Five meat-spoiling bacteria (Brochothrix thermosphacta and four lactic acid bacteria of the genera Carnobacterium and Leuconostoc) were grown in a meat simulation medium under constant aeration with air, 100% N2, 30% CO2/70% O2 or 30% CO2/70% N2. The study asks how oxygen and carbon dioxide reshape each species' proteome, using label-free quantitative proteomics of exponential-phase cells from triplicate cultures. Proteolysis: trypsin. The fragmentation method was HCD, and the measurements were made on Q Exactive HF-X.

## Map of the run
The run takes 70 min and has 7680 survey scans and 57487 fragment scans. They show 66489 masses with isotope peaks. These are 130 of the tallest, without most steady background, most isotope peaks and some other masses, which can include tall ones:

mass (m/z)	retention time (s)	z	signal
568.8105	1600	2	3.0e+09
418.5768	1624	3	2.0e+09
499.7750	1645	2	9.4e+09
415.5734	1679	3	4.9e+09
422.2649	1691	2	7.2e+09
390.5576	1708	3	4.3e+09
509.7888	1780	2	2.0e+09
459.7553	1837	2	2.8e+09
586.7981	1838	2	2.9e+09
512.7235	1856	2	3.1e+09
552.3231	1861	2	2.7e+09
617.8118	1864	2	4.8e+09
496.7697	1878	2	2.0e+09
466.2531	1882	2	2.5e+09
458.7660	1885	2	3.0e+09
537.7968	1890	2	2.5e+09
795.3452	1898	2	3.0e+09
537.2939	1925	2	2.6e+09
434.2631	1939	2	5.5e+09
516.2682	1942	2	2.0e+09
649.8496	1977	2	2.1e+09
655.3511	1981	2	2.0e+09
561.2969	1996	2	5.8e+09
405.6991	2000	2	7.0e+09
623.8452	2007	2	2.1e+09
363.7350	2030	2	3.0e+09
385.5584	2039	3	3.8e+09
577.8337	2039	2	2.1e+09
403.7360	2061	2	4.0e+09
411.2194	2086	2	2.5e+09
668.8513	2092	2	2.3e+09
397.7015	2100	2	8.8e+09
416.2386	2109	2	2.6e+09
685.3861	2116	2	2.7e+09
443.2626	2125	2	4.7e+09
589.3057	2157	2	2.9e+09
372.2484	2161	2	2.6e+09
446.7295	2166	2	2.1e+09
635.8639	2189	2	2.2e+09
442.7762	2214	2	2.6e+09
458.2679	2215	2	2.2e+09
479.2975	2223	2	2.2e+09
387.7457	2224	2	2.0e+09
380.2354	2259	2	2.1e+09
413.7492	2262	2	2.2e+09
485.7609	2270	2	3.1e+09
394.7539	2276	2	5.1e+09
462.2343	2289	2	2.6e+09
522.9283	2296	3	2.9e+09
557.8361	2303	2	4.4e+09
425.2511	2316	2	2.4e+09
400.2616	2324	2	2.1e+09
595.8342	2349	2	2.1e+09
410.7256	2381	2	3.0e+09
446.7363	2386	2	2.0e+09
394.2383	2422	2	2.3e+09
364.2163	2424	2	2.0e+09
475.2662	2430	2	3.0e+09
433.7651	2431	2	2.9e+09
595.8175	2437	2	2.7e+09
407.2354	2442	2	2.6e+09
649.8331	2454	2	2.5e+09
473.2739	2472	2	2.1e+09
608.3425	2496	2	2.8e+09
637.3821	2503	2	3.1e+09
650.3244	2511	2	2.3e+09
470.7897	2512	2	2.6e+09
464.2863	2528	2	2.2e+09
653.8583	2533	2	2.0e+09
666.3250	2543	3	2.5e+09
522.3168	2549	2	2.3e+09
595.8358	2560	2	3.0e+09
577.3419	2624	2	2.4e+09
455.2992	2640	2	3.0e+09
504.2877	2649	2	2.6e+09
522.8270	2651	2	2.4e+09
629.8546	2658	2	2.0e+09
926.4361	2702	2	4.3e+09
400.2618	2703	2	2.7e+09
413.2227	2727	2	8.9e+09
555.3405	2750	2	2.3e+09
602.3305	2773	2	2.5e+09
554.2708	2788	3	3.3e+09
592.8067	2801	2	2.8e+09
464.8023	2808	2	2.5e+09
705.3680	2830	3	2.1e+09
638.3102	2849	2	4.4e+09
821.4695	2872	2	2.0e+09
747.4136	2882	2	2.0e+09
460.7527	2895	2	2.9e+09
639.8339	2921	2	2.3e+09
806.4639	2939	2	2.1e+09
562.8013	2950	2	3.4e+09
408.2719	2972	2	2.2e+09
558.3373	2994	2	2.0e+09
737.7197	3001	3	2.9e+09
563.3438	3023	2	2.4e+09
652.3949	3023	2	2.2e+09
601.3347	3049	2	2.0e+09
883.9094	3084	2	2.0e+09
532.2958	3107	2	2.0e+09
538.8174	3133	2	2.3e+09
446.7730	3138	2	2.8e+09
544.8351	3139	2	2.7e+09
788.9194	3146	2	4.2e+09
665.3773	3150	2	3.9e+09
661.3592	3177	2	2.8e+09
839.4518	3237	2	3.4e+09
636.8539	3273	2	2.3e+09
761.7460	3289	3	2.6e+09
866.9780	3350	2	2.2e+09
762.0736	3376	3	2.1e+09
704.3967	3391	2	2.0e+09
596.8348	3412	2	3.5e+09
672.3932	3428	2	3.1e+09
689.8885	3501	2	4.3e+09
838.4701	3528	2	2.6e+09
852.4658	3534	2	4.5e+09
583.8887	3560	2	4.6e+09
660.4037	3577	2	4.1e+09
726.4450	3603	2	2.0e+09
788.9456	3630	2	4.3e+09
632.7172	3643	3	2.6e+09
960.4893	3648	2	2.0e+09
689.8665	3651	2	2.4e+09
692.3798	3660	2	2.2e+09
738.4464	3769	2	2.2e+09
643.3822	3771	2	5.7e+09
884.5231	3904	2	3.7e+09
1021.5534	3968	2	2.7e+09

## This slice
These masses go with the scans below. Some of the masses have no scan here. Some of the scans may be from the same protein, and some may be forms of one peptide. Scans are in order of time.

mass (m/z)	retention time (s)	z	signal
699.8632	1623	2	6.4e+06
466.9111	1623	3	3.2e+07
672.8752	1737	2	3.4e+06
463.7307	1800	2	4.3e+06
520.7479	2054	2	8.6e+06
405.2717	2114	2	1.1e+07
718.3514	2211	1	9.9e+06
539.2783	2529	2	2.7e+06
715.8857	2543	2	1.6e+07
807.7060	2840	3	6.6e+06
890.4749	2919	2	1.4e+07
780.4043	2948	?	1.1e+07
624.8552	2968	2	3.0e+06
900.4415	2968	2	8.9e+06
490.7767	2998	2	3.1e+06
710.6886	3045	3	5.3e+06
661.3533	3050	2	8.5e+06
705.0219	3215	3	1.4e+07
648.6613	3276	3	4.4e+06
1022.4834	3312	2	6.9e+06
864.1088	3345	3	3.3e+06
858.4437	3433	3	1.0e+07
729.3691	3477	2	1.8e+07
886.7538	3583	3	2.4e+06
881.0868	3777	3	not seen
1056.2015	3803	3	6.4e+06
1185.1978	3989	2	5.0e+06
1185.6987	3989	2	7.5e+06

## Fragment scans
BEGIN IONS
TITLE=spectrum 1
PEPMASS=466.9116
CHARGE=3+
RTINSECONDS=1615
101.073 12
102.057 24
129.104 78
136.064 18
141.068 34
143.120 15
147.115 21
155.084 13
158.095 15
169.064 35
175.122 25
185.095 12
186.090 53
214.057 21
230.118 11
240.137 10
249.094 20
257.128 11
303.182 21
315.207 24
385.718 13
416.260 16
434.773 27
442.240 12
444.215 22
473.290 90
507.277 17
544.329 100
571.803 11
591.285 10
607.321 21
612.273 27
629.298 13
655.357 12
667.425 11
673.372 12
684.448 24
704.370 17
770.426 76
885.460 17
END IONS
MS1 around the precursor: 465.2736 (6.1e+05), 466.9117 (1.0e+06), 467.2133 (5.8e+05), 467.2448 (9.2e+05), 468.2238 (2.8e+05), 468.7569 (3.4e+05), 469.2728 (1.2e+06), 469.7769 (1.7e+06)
Fragment assignments: 175.122 = y1 +R, 303.182 = y2 +Q, 473.290 = y4 +GL, 544.329 = y5 +A, 673.372 = y6 +E, 770.426 = y7 +P, 385.718 = y7++, 885.460 = y8 +D, 507.277 = y9++ +K, 571.803 = y10++ +E, 607.321 = y11++ +A, 186.090 = b2 +AN, 257.128 = b3 +A, 629.298 = b6 +EKD, 655.357 = y6-H2O, 169.064 = b2-NH3, 612.273 = b6-NH3, 158.095 = a2, 444.215 = int(AEKD), 101.073 = Imm-Q, 102.057 = Imm-E
Peptide candidates:
1. ANAEKDPEAGLQR (very strong)

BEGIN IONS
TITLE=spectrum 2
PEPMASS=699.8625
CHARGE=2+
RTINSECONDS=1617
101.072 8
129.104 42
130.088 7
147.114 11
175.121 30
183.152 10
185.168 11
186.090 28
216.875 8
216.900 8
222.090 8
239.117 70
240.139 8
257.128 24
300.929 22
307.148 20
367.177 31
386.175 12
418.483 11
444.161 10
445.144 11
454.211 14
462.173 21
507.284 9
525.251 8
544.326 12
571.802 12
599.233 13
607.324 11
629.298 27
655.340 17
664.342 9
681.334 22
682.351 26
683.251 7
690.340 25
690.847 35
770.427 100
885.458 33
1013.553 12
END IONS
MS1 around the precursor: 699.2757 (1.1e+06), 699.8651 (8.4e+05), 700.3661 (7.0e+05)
Same neutral mass as scan 1, in a different charge state and at about the same time. The peaks in common include scan 1's b6, y1, y5, y7, y8, y9++, y10++ and y11++.
Fragment assignments: 175.121 = y1 +R, 544.326 = y5, 770.427 = y7 +PE, 885.458 = y8 +D, 1013.553 = y9 +K, 507.284 = y9++, 571.802 = y10++ +E, 607.324 = y11++ +A, 664.342 = y12++ +N, 186.090 = b2 +AN, 257.128 = b3 +A, 386.175 = b4 +E, 629.298 = b6 +KD, 655.340 = y12-H2O++, 239.117 = b3-H2O, 101.072 = Imm-Q
Peptide candidates:
1. ANAEKDPEAGLQR (very strong)

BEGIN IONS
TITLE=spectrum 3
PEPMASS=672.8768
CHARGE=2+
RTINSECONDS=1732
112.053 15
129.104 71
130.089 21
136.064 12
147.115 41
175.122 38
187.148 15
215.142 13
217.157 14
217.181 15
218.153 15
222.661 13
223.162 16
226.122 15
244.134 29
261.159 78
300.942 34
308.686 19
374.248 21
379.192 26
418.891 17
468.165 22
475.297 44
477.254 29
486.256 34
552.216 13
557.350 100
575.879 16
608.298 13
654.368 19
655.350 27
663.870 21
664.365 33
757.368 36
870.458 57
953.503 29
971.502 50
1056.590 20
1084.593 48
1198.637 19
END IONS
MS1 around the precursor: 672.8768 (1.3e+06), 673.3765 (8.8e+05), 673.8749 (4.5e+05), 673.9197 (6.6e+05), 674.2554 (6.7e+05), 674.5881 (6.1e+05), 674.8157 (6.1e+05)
Fragment assignments: 147.115 = y1 +K, 261.159 = y2 +N, 374.248 = y3 +I, 475.297 = y4 +T, 757.368 = b7, 379.192 = b7++, 870.458 = b8 +I, 971.502 = b9 +T, 486.256 = b9++, 1084.593 = b10 +I, 1198.637 = b11 +N, 129.104 = y1-H2O, 130.089 = y1-NH3, 244.134 = y2-NH3, 953.503 = b9-H2O, 477.254 = b9-H2O++, 1056.590 = a10, 663.870 = precursor-H2O++, 664.365 = precursor-NH3++
Peptide candidates:
1. RQSGEQAITINK (strong)

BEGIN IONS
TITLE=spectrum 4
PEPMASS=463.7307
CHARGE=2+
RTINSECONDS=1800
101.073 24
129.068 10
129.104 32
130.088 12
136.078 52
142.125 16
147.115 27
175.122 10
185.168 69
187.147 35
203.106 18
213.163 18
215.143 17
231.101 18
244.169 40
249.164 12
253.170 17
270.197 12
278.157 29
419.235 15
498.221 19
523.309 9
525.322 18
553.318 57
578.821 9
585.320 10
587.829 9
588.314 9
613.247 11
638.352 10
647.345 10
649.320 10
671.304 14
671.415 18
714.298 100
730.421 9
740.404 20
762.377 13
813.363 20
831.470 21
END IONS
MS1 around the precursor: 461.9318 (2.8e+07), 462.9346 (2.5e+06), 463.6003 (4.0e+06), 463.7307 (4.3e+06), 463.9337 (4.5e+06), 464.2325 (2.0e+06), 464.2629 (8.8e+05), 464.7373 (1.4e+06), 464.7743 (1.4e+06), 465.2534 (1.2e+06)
Fragment assignments: 175.122 = y1 +R, 498.221 = y3 +C(+57.02)Y, 613.247 = y4 +D, 714.298 = y5 +T, 813.363 = y6 +V, 213.163 = b2 +IV, 185.168 = a2, 136.078 = Imm-Y
Peptide candidates:
1. IVTDC(+57.02)YR (very strong)

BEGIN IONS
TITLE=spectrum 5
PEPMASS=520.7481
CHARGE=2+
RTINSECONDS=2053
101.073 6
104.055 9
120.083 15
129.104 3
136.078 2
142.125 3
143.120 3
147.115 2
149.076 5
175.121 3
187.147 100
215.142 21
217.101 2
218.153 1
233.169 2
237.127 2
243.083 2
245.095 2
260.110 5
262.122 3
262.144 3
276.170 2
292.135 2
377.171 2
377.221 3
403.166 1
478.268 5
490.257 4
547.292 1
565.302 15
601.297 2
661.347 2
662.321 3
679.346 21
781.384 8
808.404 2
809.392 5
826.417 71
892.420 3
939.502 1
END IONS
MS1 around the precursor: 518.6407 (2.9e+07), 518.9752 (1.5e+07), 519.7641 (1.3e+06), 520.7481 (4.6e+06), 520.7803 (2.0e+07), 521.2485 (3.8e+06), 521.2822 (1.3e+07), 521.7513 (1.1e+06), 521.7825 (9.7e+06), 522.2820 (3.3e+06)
Fragment assignments: 147.115 = y1 +K, 262.144 = y2 +D, 377.171 = y3 +D, 490.257 = y4 +L, 781.384 = y6 +YQ, 260.110 = b2 +MQ, 129.104 = y1-H2O, 601.297 = y5-NH3, 892.420 = y7-NH3, 243.083 = b2-NH3, 101.073 = Imm-Q, 104.055 = Imm-M, 136.078 = Imm-Y
Peptide candidates:
1. MQYQLDDK (strong)

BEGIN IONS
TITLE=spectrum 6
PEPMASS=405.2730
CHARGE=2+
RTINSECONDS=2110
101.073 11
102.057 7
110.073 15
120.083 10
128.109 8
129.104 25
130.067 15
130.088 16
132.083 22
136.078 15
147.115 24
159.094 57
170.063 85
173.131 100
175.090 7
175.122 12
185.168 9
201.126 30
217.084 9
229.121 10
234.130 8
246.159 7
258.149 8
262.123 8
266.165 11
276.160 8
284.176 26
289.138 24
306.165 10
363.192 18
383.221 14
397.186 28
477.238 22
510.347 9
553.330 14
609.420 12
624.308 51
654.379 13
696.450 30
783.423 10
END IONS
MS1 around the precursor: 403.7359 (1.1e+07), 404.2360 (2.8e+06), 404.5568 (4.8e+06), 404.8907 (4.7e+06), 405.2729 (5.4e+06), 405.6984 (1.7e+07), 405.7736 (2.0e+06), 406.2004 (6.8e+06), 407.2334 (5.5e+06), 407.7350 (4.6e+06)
Fragment assignments: 147.115 = y1 +K, 284.176 = y2 +H, 510.347 = y4 +LI, 609.420 = y5 +V, 696.450 = y6 +S, 201.126 = b2 +IS, 129.104 = y1-H2O, 130.088 = y1-NH3, 266.165 = y2-H2O, 173.131 = a2, 110.073 = Imm-H
Peptide candidates:
1. ISVLIHK (very strong)

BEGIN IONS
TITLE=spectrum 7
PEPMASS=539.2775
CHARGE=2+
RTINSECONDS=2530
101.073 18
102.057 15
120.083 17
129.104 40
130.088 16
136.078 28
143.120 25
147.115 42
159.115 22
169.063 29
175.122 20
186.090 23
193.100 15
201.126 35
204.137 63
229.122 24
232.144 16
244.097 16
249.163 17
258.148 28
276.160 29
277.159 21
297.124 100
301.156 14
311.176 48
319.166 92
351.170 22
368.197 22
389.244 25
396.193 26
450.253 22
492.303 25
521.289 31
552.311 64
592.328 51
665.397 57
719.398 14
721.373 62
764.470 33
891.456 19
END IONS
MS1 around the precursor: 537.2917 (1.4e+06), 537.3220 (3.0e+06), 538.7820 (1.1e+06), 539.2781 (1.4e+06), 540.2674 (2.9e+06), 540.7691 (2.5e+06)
Fragment assignments: 175.122 = y1 +R, 232.144 = y2 +G, 450.253 = y4 +AF, 521.289 = y5 +A, 592.328 = y6 +A, 721.373 = y7 +E, 244.097 = b3 +EGG, 169.063 = b2-H2O, 102.057 = a1, 120.083 = Imm-F
Peptide candidates:
1. EGGIEAAAFGR (very strong)

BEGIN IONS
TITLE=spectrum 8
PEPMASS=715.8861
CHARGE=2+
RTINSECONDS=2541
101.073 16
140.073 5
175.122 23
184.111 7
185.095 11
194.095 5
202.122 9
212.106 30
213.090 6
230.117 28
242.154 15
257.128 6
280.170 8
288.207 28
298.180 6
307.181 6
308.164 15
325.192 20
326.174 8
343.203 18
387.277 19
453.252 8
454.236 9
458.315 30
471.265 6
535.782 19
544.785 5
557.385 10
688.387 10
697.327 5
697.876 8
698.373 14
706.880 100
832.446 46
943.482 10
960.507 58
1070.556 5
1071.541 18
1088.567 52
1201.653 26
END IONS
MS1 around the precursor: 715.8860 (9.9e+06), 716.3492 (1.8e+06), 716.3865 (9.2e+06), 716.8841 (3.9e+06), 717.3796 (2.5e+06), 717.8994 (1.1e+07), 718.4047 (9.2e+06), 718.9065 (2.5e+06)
Fragment assignments: 175.122 = y1 +R, 288.207 = y2 +L, 387.277 = y3 +V, 458.315 = y4 +A, 557.385 = y5 +V, 832.446 = y7 +DC(+57.02), 960.507 = y8 +Q, 1088.567 = y9 +Q, 544.785 = y9++, 1201.653 = y10 +I, 230.117 = b2 +QT, 343.203 = b3 +I, 471.265 = b4 +Q, 943.482 = y8-NH3, 1070.556 = y9-H2O, 1071.541 = y9-NH3, 535.782 = y9-H2O++, 212.106 = b2-H2O, 213.090 = b2-NH3, 325.192 = b3-H2O, 326.174 = b3-NH3, 453.252 = b4-H2O, 454.236 = b4-NH3, 697.327 = b6-NH3, 101.073 = a1, 202.122 = a2, 706.880 = precursor-H2O++, 242.154 = int(IQ), 257.128 = int(QQ)
Peptide candidates:
1. QTIQQDC(+57.02)VAVLR (very strong)

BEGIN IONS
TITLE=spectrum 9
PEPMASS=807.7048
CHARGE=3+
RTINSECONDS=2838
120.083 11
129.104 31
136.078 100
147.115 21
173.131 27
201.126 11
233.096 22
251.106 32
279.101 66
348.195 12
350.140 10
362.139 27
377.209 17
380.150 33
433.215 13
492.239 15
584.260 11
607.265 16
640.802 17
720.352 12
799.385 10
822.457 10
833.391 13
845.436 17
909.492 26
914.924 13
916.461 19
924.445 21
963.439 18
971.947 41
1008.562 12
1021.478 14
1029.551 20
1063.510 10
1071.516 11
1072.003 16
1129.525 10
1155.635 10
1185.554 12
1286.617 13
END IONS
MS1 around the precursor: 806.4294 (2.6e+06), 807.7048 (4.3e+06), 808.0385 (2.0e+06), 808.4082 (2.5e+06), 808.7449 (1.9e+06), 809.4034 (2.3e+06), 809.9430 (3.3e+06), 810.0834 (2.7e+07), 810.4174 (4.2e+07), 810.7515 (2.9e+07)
Fragment assignments: 147.115 = y1 +K, 377.209 = y3 +TE, 492.239 = y4 +D, 607.265 = y5 +D, 720.352 = y6 +I, 924.445 = y8 +GF, 1071.516 = y9 +F, 1185.554 = y10 +N, 1286.617 = y11 +T, 833.391 = y14++ +NQH, 914.924 = y15++ +Y, 971.947 = y16++ +N, 1021.478 = y17++ +V, 1072.003 = y18++ +T, 1129.525 = y19++ +D, 279.101 = b2 +YD, 380.150 = b3 +T, 129.104 = y1-H2O, 963.439 = y16-NH3++, 362.139 = b3-H2O, 251.106 = a2, 173.131 = int(TV-CO), 201.126 = int(TV), 433.215 = int(GFID), 120.083 = Imm-F, 136.078 = Imm-Y
Peptide candidates:
1. YDTVNYNQHTNFGFIDDTEK (very strong)

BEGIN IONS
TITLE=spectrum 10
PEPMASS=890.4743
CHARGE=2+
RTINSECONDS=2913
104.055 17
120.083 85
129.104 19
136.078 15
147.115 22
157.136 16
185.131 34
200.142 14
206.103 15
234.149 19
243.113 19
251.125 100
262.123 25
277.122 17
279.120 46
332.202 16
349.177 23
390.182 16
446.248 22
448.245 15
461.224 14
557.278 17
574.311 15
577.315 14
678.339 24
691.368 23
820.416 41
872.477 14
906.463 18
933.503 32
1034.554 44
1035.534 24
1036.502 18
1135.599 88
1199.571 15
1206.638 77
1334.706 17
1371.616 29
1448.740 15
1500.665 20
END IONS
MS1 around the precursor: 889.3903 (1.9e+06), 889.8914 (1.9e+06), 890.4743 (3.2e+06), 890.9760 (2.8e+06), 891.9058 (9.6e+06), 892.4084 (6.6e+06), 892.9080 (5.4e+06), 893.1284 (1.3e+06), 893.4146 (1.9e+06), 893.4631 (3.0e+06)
Fragment assignments: 147.115 = y1 +K, 691.368 = y6, 820.416 = y7 +E, 933.503 = y8 +L, 1034.554 = y9 +T, 1135.599 = y10 +T, 1206.638 = y11 +A, 1334.706 = y12 +Q, 1448.740 = y13 +N, 185.131 = b2 +LA, 332.202 = b3 +F, 446.248 = b4 +N, 574.311 = b5 +Q, 129.104 = y1-H2O, 557.278 = b5-NH3, 157.136 = a2, 243.113 = int(NQ), 262.123 = int(FN), 390.182 = int(FNQ), 461.224 = int(AFNQ), 120.083 = Imm-F
Peptide candidates:
1. LAFNQATTLENSTLEK (very strong)

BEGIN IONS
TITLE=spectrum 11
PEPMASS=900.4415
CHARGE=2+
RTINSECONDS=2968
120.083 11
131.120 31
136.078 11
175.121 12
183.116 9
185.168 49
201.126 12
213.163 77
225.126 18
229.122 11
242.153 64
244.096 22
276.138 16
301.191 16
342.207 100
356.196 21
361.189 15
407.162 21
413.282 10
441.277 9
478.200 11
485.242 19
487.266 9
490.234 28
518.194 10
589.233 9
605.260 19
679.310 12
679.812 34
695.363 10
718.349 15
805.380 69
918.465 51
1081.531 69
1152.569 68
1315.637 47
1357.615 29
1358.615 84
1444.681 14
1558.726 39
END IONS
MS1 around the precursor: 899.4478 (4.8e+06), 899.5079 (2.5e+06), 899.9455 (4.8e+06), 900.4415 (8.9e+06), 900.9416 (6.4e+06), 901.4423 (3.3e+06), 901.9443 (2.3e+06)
Fragment assignments: 175.121 = y1 +R, 361.189 = y3 +GE, 490.234 = y4 +E, 605.260 = y5 +D, 718.349 = y6 +L, 805.380 = y7 +S, 918.465 = y8 +L, 1081.531 = y9 +Y, 1152.569 = y10 +A, 1315.637 = y11 +Y, 1444.681 = y12 +E, 1558.726 = y13 +N, 242.153 = b2 +LQ, 356.196 = b3 +N, 485.242 = b4 +E, 225.126 = b2-NH3, 183.116 = int(LS-H2O), 201.126 = int(LS), 229.122 = int(LD), 244.096 = int(NE), 407.162 = int(NEY), 478.200 = int(NEYA), 136.078 = Imm-Y
Peptide candidates:
1. LQNEYAYLSLDEGER (very strong)

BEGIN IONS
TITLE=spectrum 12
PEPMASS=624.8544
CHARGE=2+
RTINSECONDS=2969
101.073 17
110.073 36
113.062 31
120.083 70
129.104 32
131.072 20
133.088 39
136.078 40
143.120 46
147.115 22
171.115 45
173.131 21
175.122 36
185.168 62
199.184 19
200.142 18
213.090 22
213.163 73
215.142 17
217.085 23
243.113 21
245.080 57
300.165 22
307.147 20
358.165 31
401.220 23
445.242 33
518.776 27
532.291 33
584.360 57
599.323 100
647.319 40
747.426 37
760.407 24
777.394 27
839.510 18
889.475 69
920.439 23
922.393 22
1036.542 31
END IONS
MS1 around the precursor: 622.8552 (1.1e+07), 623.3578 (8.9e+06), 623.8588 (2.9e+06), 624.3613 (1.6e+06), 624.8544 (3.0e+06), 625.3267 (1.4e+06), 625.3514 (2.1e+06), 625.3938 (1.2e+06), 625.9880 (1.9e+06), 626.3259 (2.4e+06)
Fragment assignments: 147.115 = y1 +K, 889.475 = y8, 445.242 = y8++, 1036.542 = y9 +F, 518.776 = y9++, 213.163 = b2 +VL, 129.104 = y1-H2O, 185.168 = a2, 120.083 = Imm-F
Peptide candidates:
1. VLFPTNITTDK (moderate)

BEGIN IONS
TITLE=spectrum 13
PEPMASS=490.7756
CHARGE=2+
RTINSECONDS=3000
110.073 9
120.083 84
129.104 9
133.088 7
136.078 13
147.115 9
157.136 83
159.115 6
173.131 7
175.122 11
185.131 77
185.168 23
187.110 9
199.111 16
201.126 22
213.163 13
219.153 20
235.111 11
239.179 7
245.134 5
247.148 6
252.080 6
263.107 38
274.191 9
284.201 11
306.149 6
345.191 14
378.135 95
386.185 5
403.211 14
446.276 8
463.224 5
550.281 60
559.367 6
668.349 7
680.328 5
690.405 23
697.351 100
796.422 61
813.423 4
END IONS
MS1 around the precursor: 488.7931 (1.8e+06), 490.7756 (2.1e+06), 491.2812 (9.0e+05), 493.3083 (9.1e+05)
Fragment assignments: 175.122 = y1 +R, 403.211 = y3 +NN, 550.281 = y4 +F, 697.351 = y5 +F, 796.422 = y6 +V, 185.131 = b2 +AL, 284.201 = b3 +V, 386.185 = y3-NH3, 680.328 = y5-NH3, 157.136 = a2, 185.168 = int(LV-CO), 213.163 = int(LV), 219.153 = int(VF-CO), 247.148 = int(VF), 120.083 = Imm-F
Peptide candidates:
1. ALVFFNNR (very strong)

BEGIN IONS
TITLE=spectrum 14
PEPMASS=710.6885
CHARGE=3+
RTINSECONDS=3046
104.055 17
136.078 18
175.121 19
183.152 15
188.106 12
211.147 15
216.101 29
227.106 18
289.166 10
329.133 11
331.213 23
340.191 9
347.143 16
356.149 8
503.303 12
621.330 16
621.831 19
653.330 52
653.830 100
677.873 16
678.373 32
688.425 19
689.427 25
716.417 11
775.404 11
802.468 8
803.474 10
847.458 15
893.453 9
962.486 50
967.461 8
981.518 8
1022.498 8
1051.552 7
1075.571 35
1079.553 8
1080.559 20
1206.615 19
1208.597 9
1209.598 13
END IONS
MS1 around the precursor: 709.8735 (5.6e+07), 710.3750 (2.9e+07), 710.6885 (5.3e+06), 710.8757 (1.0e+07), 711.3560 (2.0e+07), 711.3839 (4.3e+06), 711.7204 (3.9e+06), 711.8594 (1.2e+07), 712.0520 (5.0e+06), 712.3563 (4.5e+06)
Fragment assignments: 893.453 = y8, 1022.498 = y9 +E, 104.055 = Imm-M, 136.078 = Imm-Y
Peptide candidates:
1. TM(+15.99)DKLPEYLETNTMADLK as its M+1 isotope (weak)

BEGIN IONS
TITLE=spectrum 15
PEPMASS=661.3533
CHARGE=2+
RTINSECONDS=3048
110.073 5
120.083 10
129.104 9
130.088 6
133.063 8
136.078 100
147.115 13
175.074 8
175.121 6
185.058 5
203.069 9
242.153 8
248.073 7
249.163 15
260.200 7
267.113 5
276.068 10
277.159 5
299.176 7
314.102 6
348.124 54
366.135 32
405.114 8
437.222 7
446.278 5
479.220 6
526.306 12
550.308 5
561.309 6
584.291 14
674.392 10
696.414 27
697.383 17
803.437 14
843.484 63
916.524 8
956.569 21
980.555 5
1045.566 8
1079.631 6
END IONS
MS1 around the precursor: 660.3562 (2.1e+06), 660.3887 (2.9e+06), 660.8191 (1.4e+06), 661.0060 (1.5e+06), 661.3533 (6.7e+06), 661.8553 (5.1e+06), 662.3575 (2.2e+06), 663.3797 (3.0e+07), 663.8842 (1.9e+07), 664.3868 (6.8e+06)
Fragment assignments: 147.115 = y1 +K, 260.200 = y2 +I, 526.306 = y4 +HE, 696.414 = y6 +GL, 843.484 = y7 +F, 956.569 = y8 +I, 203.069 = b2 +DS, 366.135 = b3 +Y, 479.220 = b4 +I, 129.104 = y1-H2O, 130.088 = y1-NH3, 185.058 = b2-H2O, 348.124 = b3-H2O, 175.074 = a2, 249.163 = int(YI-CO), 267.113 = int(HE), 277.159 = int(YI), 437.222 = int(GLHE), 110.073 = Imm-H, 120.083 = Imm-F, 136.078 = Imm-Y
Peptide candidates:
1. DSYIFGLHEIK (very strong)

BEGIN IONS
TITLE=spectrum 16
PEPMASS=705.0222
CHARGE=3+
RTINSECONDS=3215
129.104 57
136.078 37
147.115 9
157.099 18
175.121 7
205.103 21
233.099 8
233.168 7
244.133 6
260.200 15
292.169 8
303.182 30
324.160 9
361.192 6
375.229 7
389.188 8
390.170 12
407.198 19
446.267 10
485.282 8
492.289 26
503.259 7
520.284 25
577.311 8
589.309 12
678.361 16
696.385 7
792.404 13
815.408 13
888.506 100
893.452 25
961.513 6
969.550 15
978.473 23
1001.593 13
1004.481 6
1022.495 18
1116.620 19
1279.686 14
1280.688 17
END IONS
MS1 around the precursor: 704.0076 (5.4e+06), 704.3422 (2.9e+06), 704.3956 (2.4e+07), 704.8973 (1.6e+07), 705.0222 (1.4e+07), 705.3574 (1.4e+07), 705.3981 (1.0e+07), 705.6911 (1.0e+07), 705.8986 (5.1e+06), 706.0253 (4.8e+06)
Fragment assignments: 147.115 = y1 +K, 260.200 = y2 +L, 375.229 = y3 +D, 446.267 = y4 +A, 577.311 = y5 +M, 678.361 = y6 +T, 792.404 = y7 +N, 893.452 = y8 +T, 1022.495 = y9 +E, 233.099 = b2 +TM, 589.309 = b5 +DKL, 815.408 = b7 +PE, 978.473 = b8 +Y, 129.104 = y1-H2O, 1004.481 = y9-H2O, 205.103 = a2, 390.170 = int(PEY), 503.259 = int(LPEY), 136.078 = Imm-Y
Peptide candidates:
1. TMDKLPEYLETNTMADLK (very strong)
Probable second peptide in the scan: KYDIPLFIDGAR (2+, m/z 704.40): 175.121 = y1, 292.169 = b2, 303.182 = y3, 407.198 = b3, 520.284 = b4, 888.506 = y8, 1001.593 = y9, 1116.620 = y10, 1279.686 = y11

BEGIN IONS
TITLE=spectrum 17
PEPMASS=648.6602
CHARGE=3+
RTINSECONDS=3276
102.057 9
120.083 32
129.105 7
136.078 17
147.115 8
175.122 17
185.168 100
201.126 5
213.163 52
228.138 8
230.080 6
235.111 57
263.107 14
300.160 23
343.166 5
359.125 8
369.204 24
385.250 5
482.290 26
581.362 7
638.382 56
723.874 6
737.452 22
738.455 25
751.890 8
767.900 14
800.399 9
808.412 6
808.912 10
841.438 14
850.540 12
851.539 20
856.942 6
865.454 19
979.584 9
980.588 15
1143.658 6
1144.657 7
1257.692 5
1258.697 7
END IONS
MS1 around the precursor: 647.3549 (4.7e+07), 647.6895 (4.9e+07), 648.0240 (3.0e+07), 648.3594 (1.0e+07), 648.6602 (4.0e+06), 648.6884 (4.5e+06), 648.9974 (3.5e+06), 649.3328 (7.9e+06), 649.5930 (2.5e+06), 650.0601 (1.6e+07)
Fragment assignments: 147.115 = y1 +K, 767.900 = y13++, 841.438 = y14++ +F, 263.107 = b2 +DF, 235.111 = a2, 120.083 = Imm-F
Peptide candidates:
1. DFFAQNDKDVELEFVK (weak)

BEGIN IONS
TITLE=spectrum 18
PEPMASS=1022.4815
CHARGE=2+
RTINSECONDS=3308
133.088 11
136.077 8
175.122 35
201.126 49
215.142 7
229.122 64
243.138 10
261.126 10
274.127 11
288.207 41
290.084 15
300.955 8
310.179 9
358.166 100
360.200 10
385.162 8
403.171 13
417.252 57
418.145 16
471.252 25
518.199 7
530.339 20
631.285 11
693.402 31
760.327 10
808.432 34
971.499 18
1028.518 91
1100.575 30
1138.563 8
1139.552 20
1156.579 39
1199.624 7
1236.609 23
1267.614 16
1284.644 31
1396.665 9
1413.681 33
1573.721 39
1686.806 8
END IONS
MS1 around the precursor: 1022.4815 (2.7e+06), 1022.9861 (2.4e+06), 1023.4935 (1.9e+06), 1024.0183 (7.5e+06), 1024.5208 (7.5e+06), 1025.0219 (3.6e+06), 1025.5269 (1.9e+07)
Fragment assignments: 175.122 = y1 +R, 288.207 = y2 +I, 417.252 = y3 +E, 530.339 = y4 +I, 693.402 = y5 +Y, 808.432 = y6 +D, 971.499 = y7 +Y, 1028.518 = y8 +G, 1156.579 = y9 +Q, 1284.644 = y10 +Q, 1413.681 = y11 +E, 1573.721 = y12 +C(+57.02), 1686.806 = y13 +L, 229.122 = b2 +DL, 358.166 = b3 +E, 471.252 = b4 +L, 631.285 = b5 +C(+57.02), 760.327 = b6 +E, 1138.563 = y9-H2O, 1139.552 = y9-NH3, 1267.614 = y10-NH3, 1396.665 = y11-NH3, 201.126 = a2, 215.142 = int(LE-CO), 243.138 = int(LE), 274.127 = int(LC(+57.02)), 290.084 = int(C(+57.02)E), 385.162 = int(ELC(+57.02)-H2O), 403.171 = int(ELC(+57.02)), 418.145 = int(C(+57.02)EQ), 136.077 = Imm-Y
Peptide candidates:
1. DLELC(+57.02)EQQGYDYIEIR (very strong)

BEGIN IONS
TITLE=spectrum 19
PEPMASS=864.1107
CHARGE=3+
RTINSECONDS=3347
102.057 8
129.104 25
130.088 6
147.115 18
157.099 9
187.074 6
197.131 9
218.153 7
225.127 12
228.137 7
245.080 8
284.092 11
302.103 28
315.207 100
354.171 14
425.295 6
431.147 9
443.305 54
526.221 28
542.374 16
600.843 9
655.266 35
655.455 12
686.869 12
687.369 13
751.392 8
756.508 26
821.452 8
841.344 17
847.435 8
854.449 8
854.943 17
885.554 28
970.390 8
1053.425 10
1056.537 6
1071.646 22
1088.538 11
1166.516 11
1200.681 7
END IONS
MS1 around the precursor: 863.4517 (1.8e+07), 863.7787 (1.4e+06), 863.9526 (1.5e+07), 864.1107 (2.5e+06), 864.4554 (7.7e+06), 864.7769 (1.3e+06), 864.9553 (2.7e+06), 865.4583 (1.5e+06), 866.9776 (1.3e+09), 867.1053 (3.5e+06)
Fragment assignments: none made
Peptide candidates: no peptide assigned

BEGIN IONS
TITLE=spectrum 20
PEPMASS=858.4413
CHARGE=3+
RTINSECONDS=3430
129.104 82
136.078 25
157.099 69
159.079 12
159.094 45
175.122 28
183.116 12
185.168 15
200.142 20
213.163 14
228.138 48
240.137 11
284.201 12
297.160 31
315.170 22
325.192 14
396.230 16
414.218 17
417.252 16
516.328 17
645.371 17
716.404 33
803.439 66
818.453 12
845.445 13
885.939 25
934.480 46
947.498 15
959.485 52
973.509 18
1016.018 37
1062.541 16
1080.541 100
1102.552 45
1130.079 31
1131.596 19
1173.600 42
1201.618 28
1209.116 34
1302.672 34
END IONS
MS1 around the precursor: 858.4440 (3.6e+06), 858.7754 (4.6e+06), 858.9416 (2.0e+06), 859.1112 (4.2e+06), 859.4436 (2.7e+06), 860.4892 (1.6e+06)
Fragment assignments: 175.122 = y1 +R, 645.371 = y5, 716.404 = y6 +A, 934.480 = y8 +MS, 1062.541 = y9 +Q, 959.485 = y15++, 1016.018 = y16++ +L, 1080.541 = y17++ +E, 1130.079 = y18++ +V, 1173.600 = y19++ +S, 1209.116 = y20++ +A, 157.099 = b2 +GV, 228.138 = b3 +A, 315.170 = b4 +S, 803.439 = b8, 885.939 = b15++, 297.160 = b4-H2O, 396.230 = b5-H2O, 129.104 = a2, 200.142 = a3, 159.079 = int(AS), 185.168 = int(VI-CO), 213.163 = int(VI), 136.078 = Imm-Y
Peptide candidates:
1. GVASVELFRPEYYQMSAEEVIR (very strong)

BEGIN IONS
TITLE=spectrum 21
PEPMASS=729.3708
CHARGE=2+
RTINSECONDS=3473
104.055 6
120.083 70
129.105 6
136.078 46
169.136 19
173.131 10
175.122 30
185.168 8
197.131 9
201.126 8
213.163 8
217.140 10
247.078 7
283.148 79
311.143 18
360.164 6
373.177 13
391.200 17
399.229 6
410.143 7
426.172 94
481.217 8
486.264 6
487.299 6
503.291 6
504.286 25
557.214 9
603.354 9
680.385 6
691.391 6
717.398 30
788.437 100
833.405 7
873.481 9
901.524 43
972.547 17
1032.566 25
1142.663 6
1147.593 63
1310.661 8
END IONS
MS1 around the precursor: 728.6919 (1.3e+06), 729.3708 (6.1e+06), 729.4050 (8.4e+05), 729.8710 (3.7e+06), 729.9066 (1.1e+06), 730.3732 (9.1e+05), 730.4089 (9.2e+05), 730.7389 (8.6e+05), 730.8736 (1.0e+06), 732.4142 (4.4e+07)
Fragment assignments: 175.122 = y1 +R, 391.200 = y3 +TD, 504.286 = y4 +I, 603.354 = y5 +V, 717.398 = y6 +N, 788.437 = y7 +A, 901.524 = y8 +I, 1032.566 = y9 +M, 1147.593 = y10 +D, 1310.661 = y11 +Y, 311.143 = b2 +FY, 426.172 = b3 +D, 557.214 = b4 +M, 283.148 = a2, 185.168 = int(VI-CO), 213.163 = int(VI), 247.078 = int(DM), 360.164 = int(DMI), 410.143 = int(YDM), 104.055 = Imm-M, 120.083 = Imm-F, 136.078 = Imm-Y
Peptide candidates:
1. FYDMIANVITDR (very strong)
Probable second peptide in the scan: SDLGIVEQIVEQK (2+, m/z 729.41): 373.177 = b4, 486.264 = b5, 503.291 = y4, 873.481 = y7, 972.547 = y8, 1142.663 = y10

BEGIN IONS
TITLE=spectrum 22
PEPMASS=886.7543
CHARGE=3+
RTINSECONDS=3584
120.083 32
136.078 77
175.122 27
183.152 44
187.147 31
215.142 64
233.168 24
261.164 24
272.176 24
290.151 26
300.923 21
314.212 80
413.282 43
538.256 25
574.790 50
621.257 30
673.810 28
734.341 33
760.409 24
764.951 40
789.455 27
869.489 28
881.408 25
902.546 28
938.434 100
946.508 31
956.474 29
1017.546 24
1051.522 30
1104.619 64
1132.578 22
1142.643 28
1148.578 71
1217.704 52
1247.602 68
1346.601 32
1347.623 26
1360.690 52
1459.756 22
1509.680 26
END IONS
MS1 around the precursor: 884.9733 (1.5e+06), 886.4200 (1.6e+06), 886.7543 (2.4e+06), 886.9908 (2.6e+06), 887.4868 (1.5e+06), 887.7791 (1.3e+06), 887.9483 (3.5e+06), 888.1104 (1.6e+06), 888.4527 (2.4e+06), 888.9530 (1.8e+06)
Fragment assignments: 175.122 = y1 +R, 290.151 = y2 +D, 621.257 = y5 +TDD, 734.341 = y6 +L, 881.408 = y7 +F, 938.434 = y8 +G, 1051.522 = y9 +I, 1148.578 = y10 +P, 574.790 = y10++, 261.164 = b2 +IF, 1346.601 = b11, 673.810 = b11++, 1509.680 = b12 +Y, 233.168 = a2, 187.147 = int(LT-CO), 215.142 = int(LT), 120.083 = Imm-F, 136.078 = Imm-Y
Peptide candidates:
1. IFILHM(+15.99)DDTEDYPIGFLTDDDR as its M+1 isotope (strong)

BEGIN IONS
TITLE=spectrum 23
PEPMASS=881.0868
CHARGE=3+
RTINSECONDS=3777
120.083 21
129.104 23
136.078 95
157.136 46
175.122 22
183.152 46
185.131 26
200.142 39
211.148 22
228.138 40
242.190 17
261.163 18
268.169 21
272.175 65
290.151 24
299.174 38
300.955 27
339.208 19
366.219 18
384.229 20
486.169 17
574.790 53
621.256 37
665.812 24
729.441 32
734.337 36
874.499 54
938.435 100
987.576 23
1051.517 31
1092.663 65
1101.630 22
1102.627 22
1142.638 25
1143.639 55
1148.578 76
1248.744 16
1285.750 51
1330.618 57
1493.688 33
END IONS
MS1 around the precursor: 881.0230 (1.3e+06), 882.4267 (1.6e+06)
Fragment assignments: 175.122 = y1 +R, 290.151 = y2 +D, 621.256 = y5 +TDD, 734.337 = y6 +L, 938.435 = y8 +GF, 1051.517 = y9 +I, 1148.578 = y10 +P, 574.790 = y10++, 261.163 = b2 +IF, 1330.618 = b11, 665.812 = b11++, 1493.688 = b12 +Y, 183.152 = int(PI-CO), 211.148 = int(PI), 268.169 = int(PIG), 120.083 = Imm-F, 136.078 = Imm-Y
Peptide candidates:
1. IFILHMDDTEDYPIGFLTDDDR (strong)

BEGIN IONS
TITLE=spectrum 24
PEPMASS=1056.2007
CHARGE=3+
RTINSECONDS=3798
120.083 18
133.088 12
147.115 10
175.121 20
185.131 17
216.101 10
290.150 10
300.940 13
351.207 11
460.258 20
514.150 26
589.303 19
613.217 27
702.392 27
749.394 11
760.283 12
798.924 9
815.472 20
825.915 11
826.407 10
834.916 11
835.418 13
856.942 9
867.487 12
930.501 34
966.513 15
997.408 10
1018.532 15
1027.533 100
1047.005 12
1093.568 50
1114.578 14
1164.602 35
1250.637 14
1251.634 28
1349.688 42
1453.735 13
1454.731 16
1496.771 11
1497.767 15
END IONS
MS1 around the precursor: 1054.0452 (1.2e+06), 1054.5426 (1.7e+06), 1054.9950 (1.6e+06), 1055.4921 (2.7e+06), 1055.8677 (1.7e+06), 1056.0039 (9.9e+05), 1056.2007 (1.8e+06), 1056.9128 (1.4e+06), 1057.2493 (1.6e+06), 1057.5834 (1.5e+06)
Fragment assignments: 175.121 = y1 +R, 290.150 = y2 +D, 460.258 = y4 +AV, 589.303 = y5 +E, 702.392 = y6 +I, 815.472 = y7 +I, 930.501 = y8 +D, 1164.602 = y10 +AY, 1349.688 = y12 +GQ, 1496.771 = y13 +F, 185.131 = b2 +IA, 867.487 = b8, 1453.735 = b13, 834.916 = b15++ +NT, 825.915 = b15-H2O++, 826.407 = b15-NH3++, 216.101 = int(NT), 120.083 = Imm-F, 835.418 = b15++ M+1, 1454.731 = b13 M+1, 1497.767 = y13 M+1
Peptide candidates:
1. IALEFVGHPEC(+57.02)TVNTFGQAYDIIEAVDR as its M+2 isotope (very strong)

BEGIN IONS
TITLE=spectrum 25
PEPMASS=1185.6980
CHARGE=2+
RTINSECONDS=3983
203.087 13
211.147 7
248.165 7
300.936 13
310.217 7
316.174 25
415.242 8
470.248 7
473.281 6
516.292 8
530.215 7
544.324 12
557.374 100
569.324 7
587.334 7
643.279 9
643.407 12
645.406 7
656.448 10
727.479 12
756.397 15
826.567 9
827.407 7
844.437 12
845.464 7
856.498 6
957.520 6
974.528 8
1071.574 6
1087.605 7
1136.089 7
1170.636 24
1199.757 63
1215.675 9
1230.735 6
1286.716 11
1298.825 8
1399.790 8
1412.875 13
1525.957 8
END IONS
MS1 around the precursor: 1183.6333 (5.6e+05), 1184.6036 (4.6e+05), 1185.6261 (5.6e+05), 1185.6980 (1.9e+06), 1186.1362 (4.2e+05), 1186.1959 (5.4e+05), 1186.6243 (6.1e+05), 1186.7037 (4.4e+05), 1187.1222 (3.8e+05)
Fragment assignments: 248.165 = y2 +TK, 557.374 = y5 +PLV, 656.448 = y6 +V, 727.479 = y7 +A, 1199.757 = y11, 1298.825 = y12 +V, 1412.875 = y13 +N, 1525.957 = y14 +L, 203.087 = b2 +AM, 316.174 = b3 +L, 415.242 = b4 +V, 516.292 = b5 +T, 587.334 = b6 +A, 844.437 = b8 +QE, 957.520 = b9 +L, 1071.574 = b10 +N, 1170.636 = b11 +V, 569.324 = b6-H2O, 827.407 = b8-NH3, 211.147 = int(PL), 310.217 = int(VPL), 473.281 = int(VPYI), 544.324 = int(PYIVA)
Peptide candidates:
1. AMLVTAQELNVPYIVAVPLVTK as its M+1 isotope (very strong)

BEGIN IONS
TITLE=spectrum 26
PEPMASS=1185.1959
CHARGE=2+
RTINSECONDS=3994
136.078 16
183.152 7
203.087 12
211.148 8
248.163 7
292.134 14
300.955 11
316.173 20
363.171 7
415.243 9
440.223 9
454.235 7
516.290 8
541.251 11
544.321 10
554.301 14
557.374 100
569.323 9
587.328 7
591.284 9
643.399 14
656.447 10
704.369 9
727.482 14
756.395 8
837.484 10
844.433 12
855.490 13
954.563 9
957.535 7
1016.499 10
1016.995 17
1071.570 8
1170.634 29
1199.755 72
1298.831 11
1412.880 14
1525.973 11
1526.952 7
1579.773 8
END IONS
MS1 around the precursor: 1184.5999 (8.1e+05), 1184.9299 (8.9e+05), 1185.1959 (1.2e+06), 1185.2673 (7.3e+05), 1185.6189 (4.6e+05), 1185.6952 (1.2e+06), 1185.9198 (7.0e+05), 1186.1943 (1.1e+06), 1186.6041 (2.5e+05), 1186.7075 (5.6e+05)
Fragment assignments: 248.163 = y2 +TK, 557.374 = y5 +PLV, 656.447 = y6 +V, 727.482 = y7 +A, 1199.755 = y11, 1298.831 = y12 +V, 1412.880 = y13 +N, 1525.973 = y14 +L, 203.087 = b2 +AM, 316.173 = b3 +L, 415.243 = b4 +V, 516.290 = b5 +T, 587.328 = b6 +A, 844.433 = b8 +QE, 1071.570 = b10 +LN, 1170.634 = b11 +V, 569.323 = b6-H2O, 183.152 = int(PL-CO), 211.148 = int(PL), 544.321 = int(PYIVA), 136.078 = Imm-Y
Peptide candidates:
1. AMLVTAQELNVPYIVAVPLVTK (very strong)

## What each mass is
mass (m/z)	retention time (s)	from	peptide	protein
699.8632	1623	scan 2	ANAEKDPEAGLQR	Divergent PAP2 family protein (A0A1D2L1H4)
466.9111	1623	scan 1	ANAEKDPEAGLQR	Divergent PAP2 family protein (A0A1D2L1H4)
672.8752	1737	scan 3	RQSGEQAITINK	Divergent PAP2 family protein (A0A1D2L1H4)
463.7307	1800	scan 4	IVTDC(+57.02)YR	Uncharacterized protein (A0A1D2LUW1)
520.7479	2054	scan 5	MQYQLDDK	dptG
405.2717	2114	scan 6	ISVLIHK	Uncharacterized protein (A0A1D2LE98)
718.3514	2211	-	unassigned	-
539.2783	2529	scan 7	EGGIEAAAFGR	Alpha-mannosidase (A0A1D2LKI2)
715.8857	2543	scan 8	QTIQQDC(+57.02)VAVLR	Sugar phosphate isomerase/epimerase (A0A1D2LHV8)
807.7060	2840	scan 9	YDTVNYNQHTNFGFIDDTEK	Uncharacterized protein (A0A1D2LE98)
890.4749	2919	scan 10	LAFNQATTLENSTLEK	Sugar phosphate isomerase/epimerase (A0A1D2LHV8)
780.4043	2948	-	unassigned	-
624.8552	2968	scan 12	VLFPTNITTDK (uncertain)	Alpha-mannosidase (A0A1D2LKI2), if the peptide is right
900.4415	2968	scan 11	LQNEYAYLSLDEGER	Uncharacterized protein (A0A1D2LE98)
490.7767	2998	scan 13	ALVFFNNR	Sugar phosphate isomerase/epimerase (A0A1D2LHV8)
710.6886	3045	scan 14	TM(+15.99)DKLPEYLETNTMADLK as its M+1 isotope (only a guess)	Sugar phosphate isomerase/epimerase (A0A1D2LHV8), if the peptide is right
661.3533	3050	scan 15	DSYIFGLHEIK	dptG
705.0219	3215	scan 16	TMDKLPEYLETNTMADLK	Sugar phosphate isomerase/epimerase (A0A1D2LHV8)
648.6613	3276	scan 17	DFFAQNDKDVELEFVK (uncertain)	dptG, if the peptide is right
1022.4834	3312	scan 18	DLELC(+57.02)EQQGYDYIEIR	Sugar phosphate isomerase/epimerase (A0A1D2LHV8)
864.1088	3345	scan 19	unassigned	-
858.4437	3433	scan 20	GVASVELFRPEYYQMSAEEVIR	Sugar phosphate isomerase/epimerase (A0A1D2LHV8)
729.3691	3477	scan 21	FYDMIANVITDR	Uncharacterized protein (A0A1D2LE98)
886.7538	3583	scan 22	IFILHM(+15.99)DDTEDYPIGFLTDDDR as its M+1 isotope	Sugar phosphate isomerase/epimerase (A0A1D2LHV8)
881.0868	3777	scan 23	IFILHMDDTEDYPIGFLTDDDR	Sugar phosphate isomerase/epimerase (A0A1D2LHV8)
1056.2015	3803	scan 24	IALEFVGHPEC(+57.02)TVNTFGQAYDIIEAVDR as its M+2 isotope	Sugar phosphate isomerase/epimerase (A0A1D2LHV8)
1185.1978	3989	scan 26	AMLVTAQELNVPYIVAVPLVTK	Sugar phosphate isomerase/epimerase (A0A1D2LHV8)
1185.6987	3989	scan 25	AMLVTAQELNVPYIVAVPLVTK as its M+1 isotope	Sugar phosphate isomerase/epimerase (A0A1D2LHV8)

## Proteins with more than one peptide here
- Scans 1, 2 and 3: 2 peptides of Divergent PAP2 family protein (BTBSAS_220013, A0A1D2L1H4). These scans cover residues 90-101 and 115-127 of its 159 residues.
- Scans 5 and 15: 2 peptides of DNA phosphorothioation-dependent restriction protein DptG (dptG, A0A1D2LJZ5). These scans cover residues 1-8 and 250-260 of its 466 residues. Scan 17 may belong here too.
- Scans 6, 9, 11 and 21: 4 peptides of Uncharacterized protein (BTBSAS_10172, A0A1D2LE98). These scans cover residues 53-72, 127-141 and 152-170 of its 258 residues.
- Scans 8, 10, 13, 16, 18, 20, 22, 23, 24, 25 and 26: 9 peptides of Sugar phosphate isomerase/epimerase (CNY62_11325, A0A1D2LHV8). These scans cover residues 3-52, 67-74, 88-109, 115-126, 139-166, 196-217 and 241-262 of its 276 residues. Scan 14 may belong here too.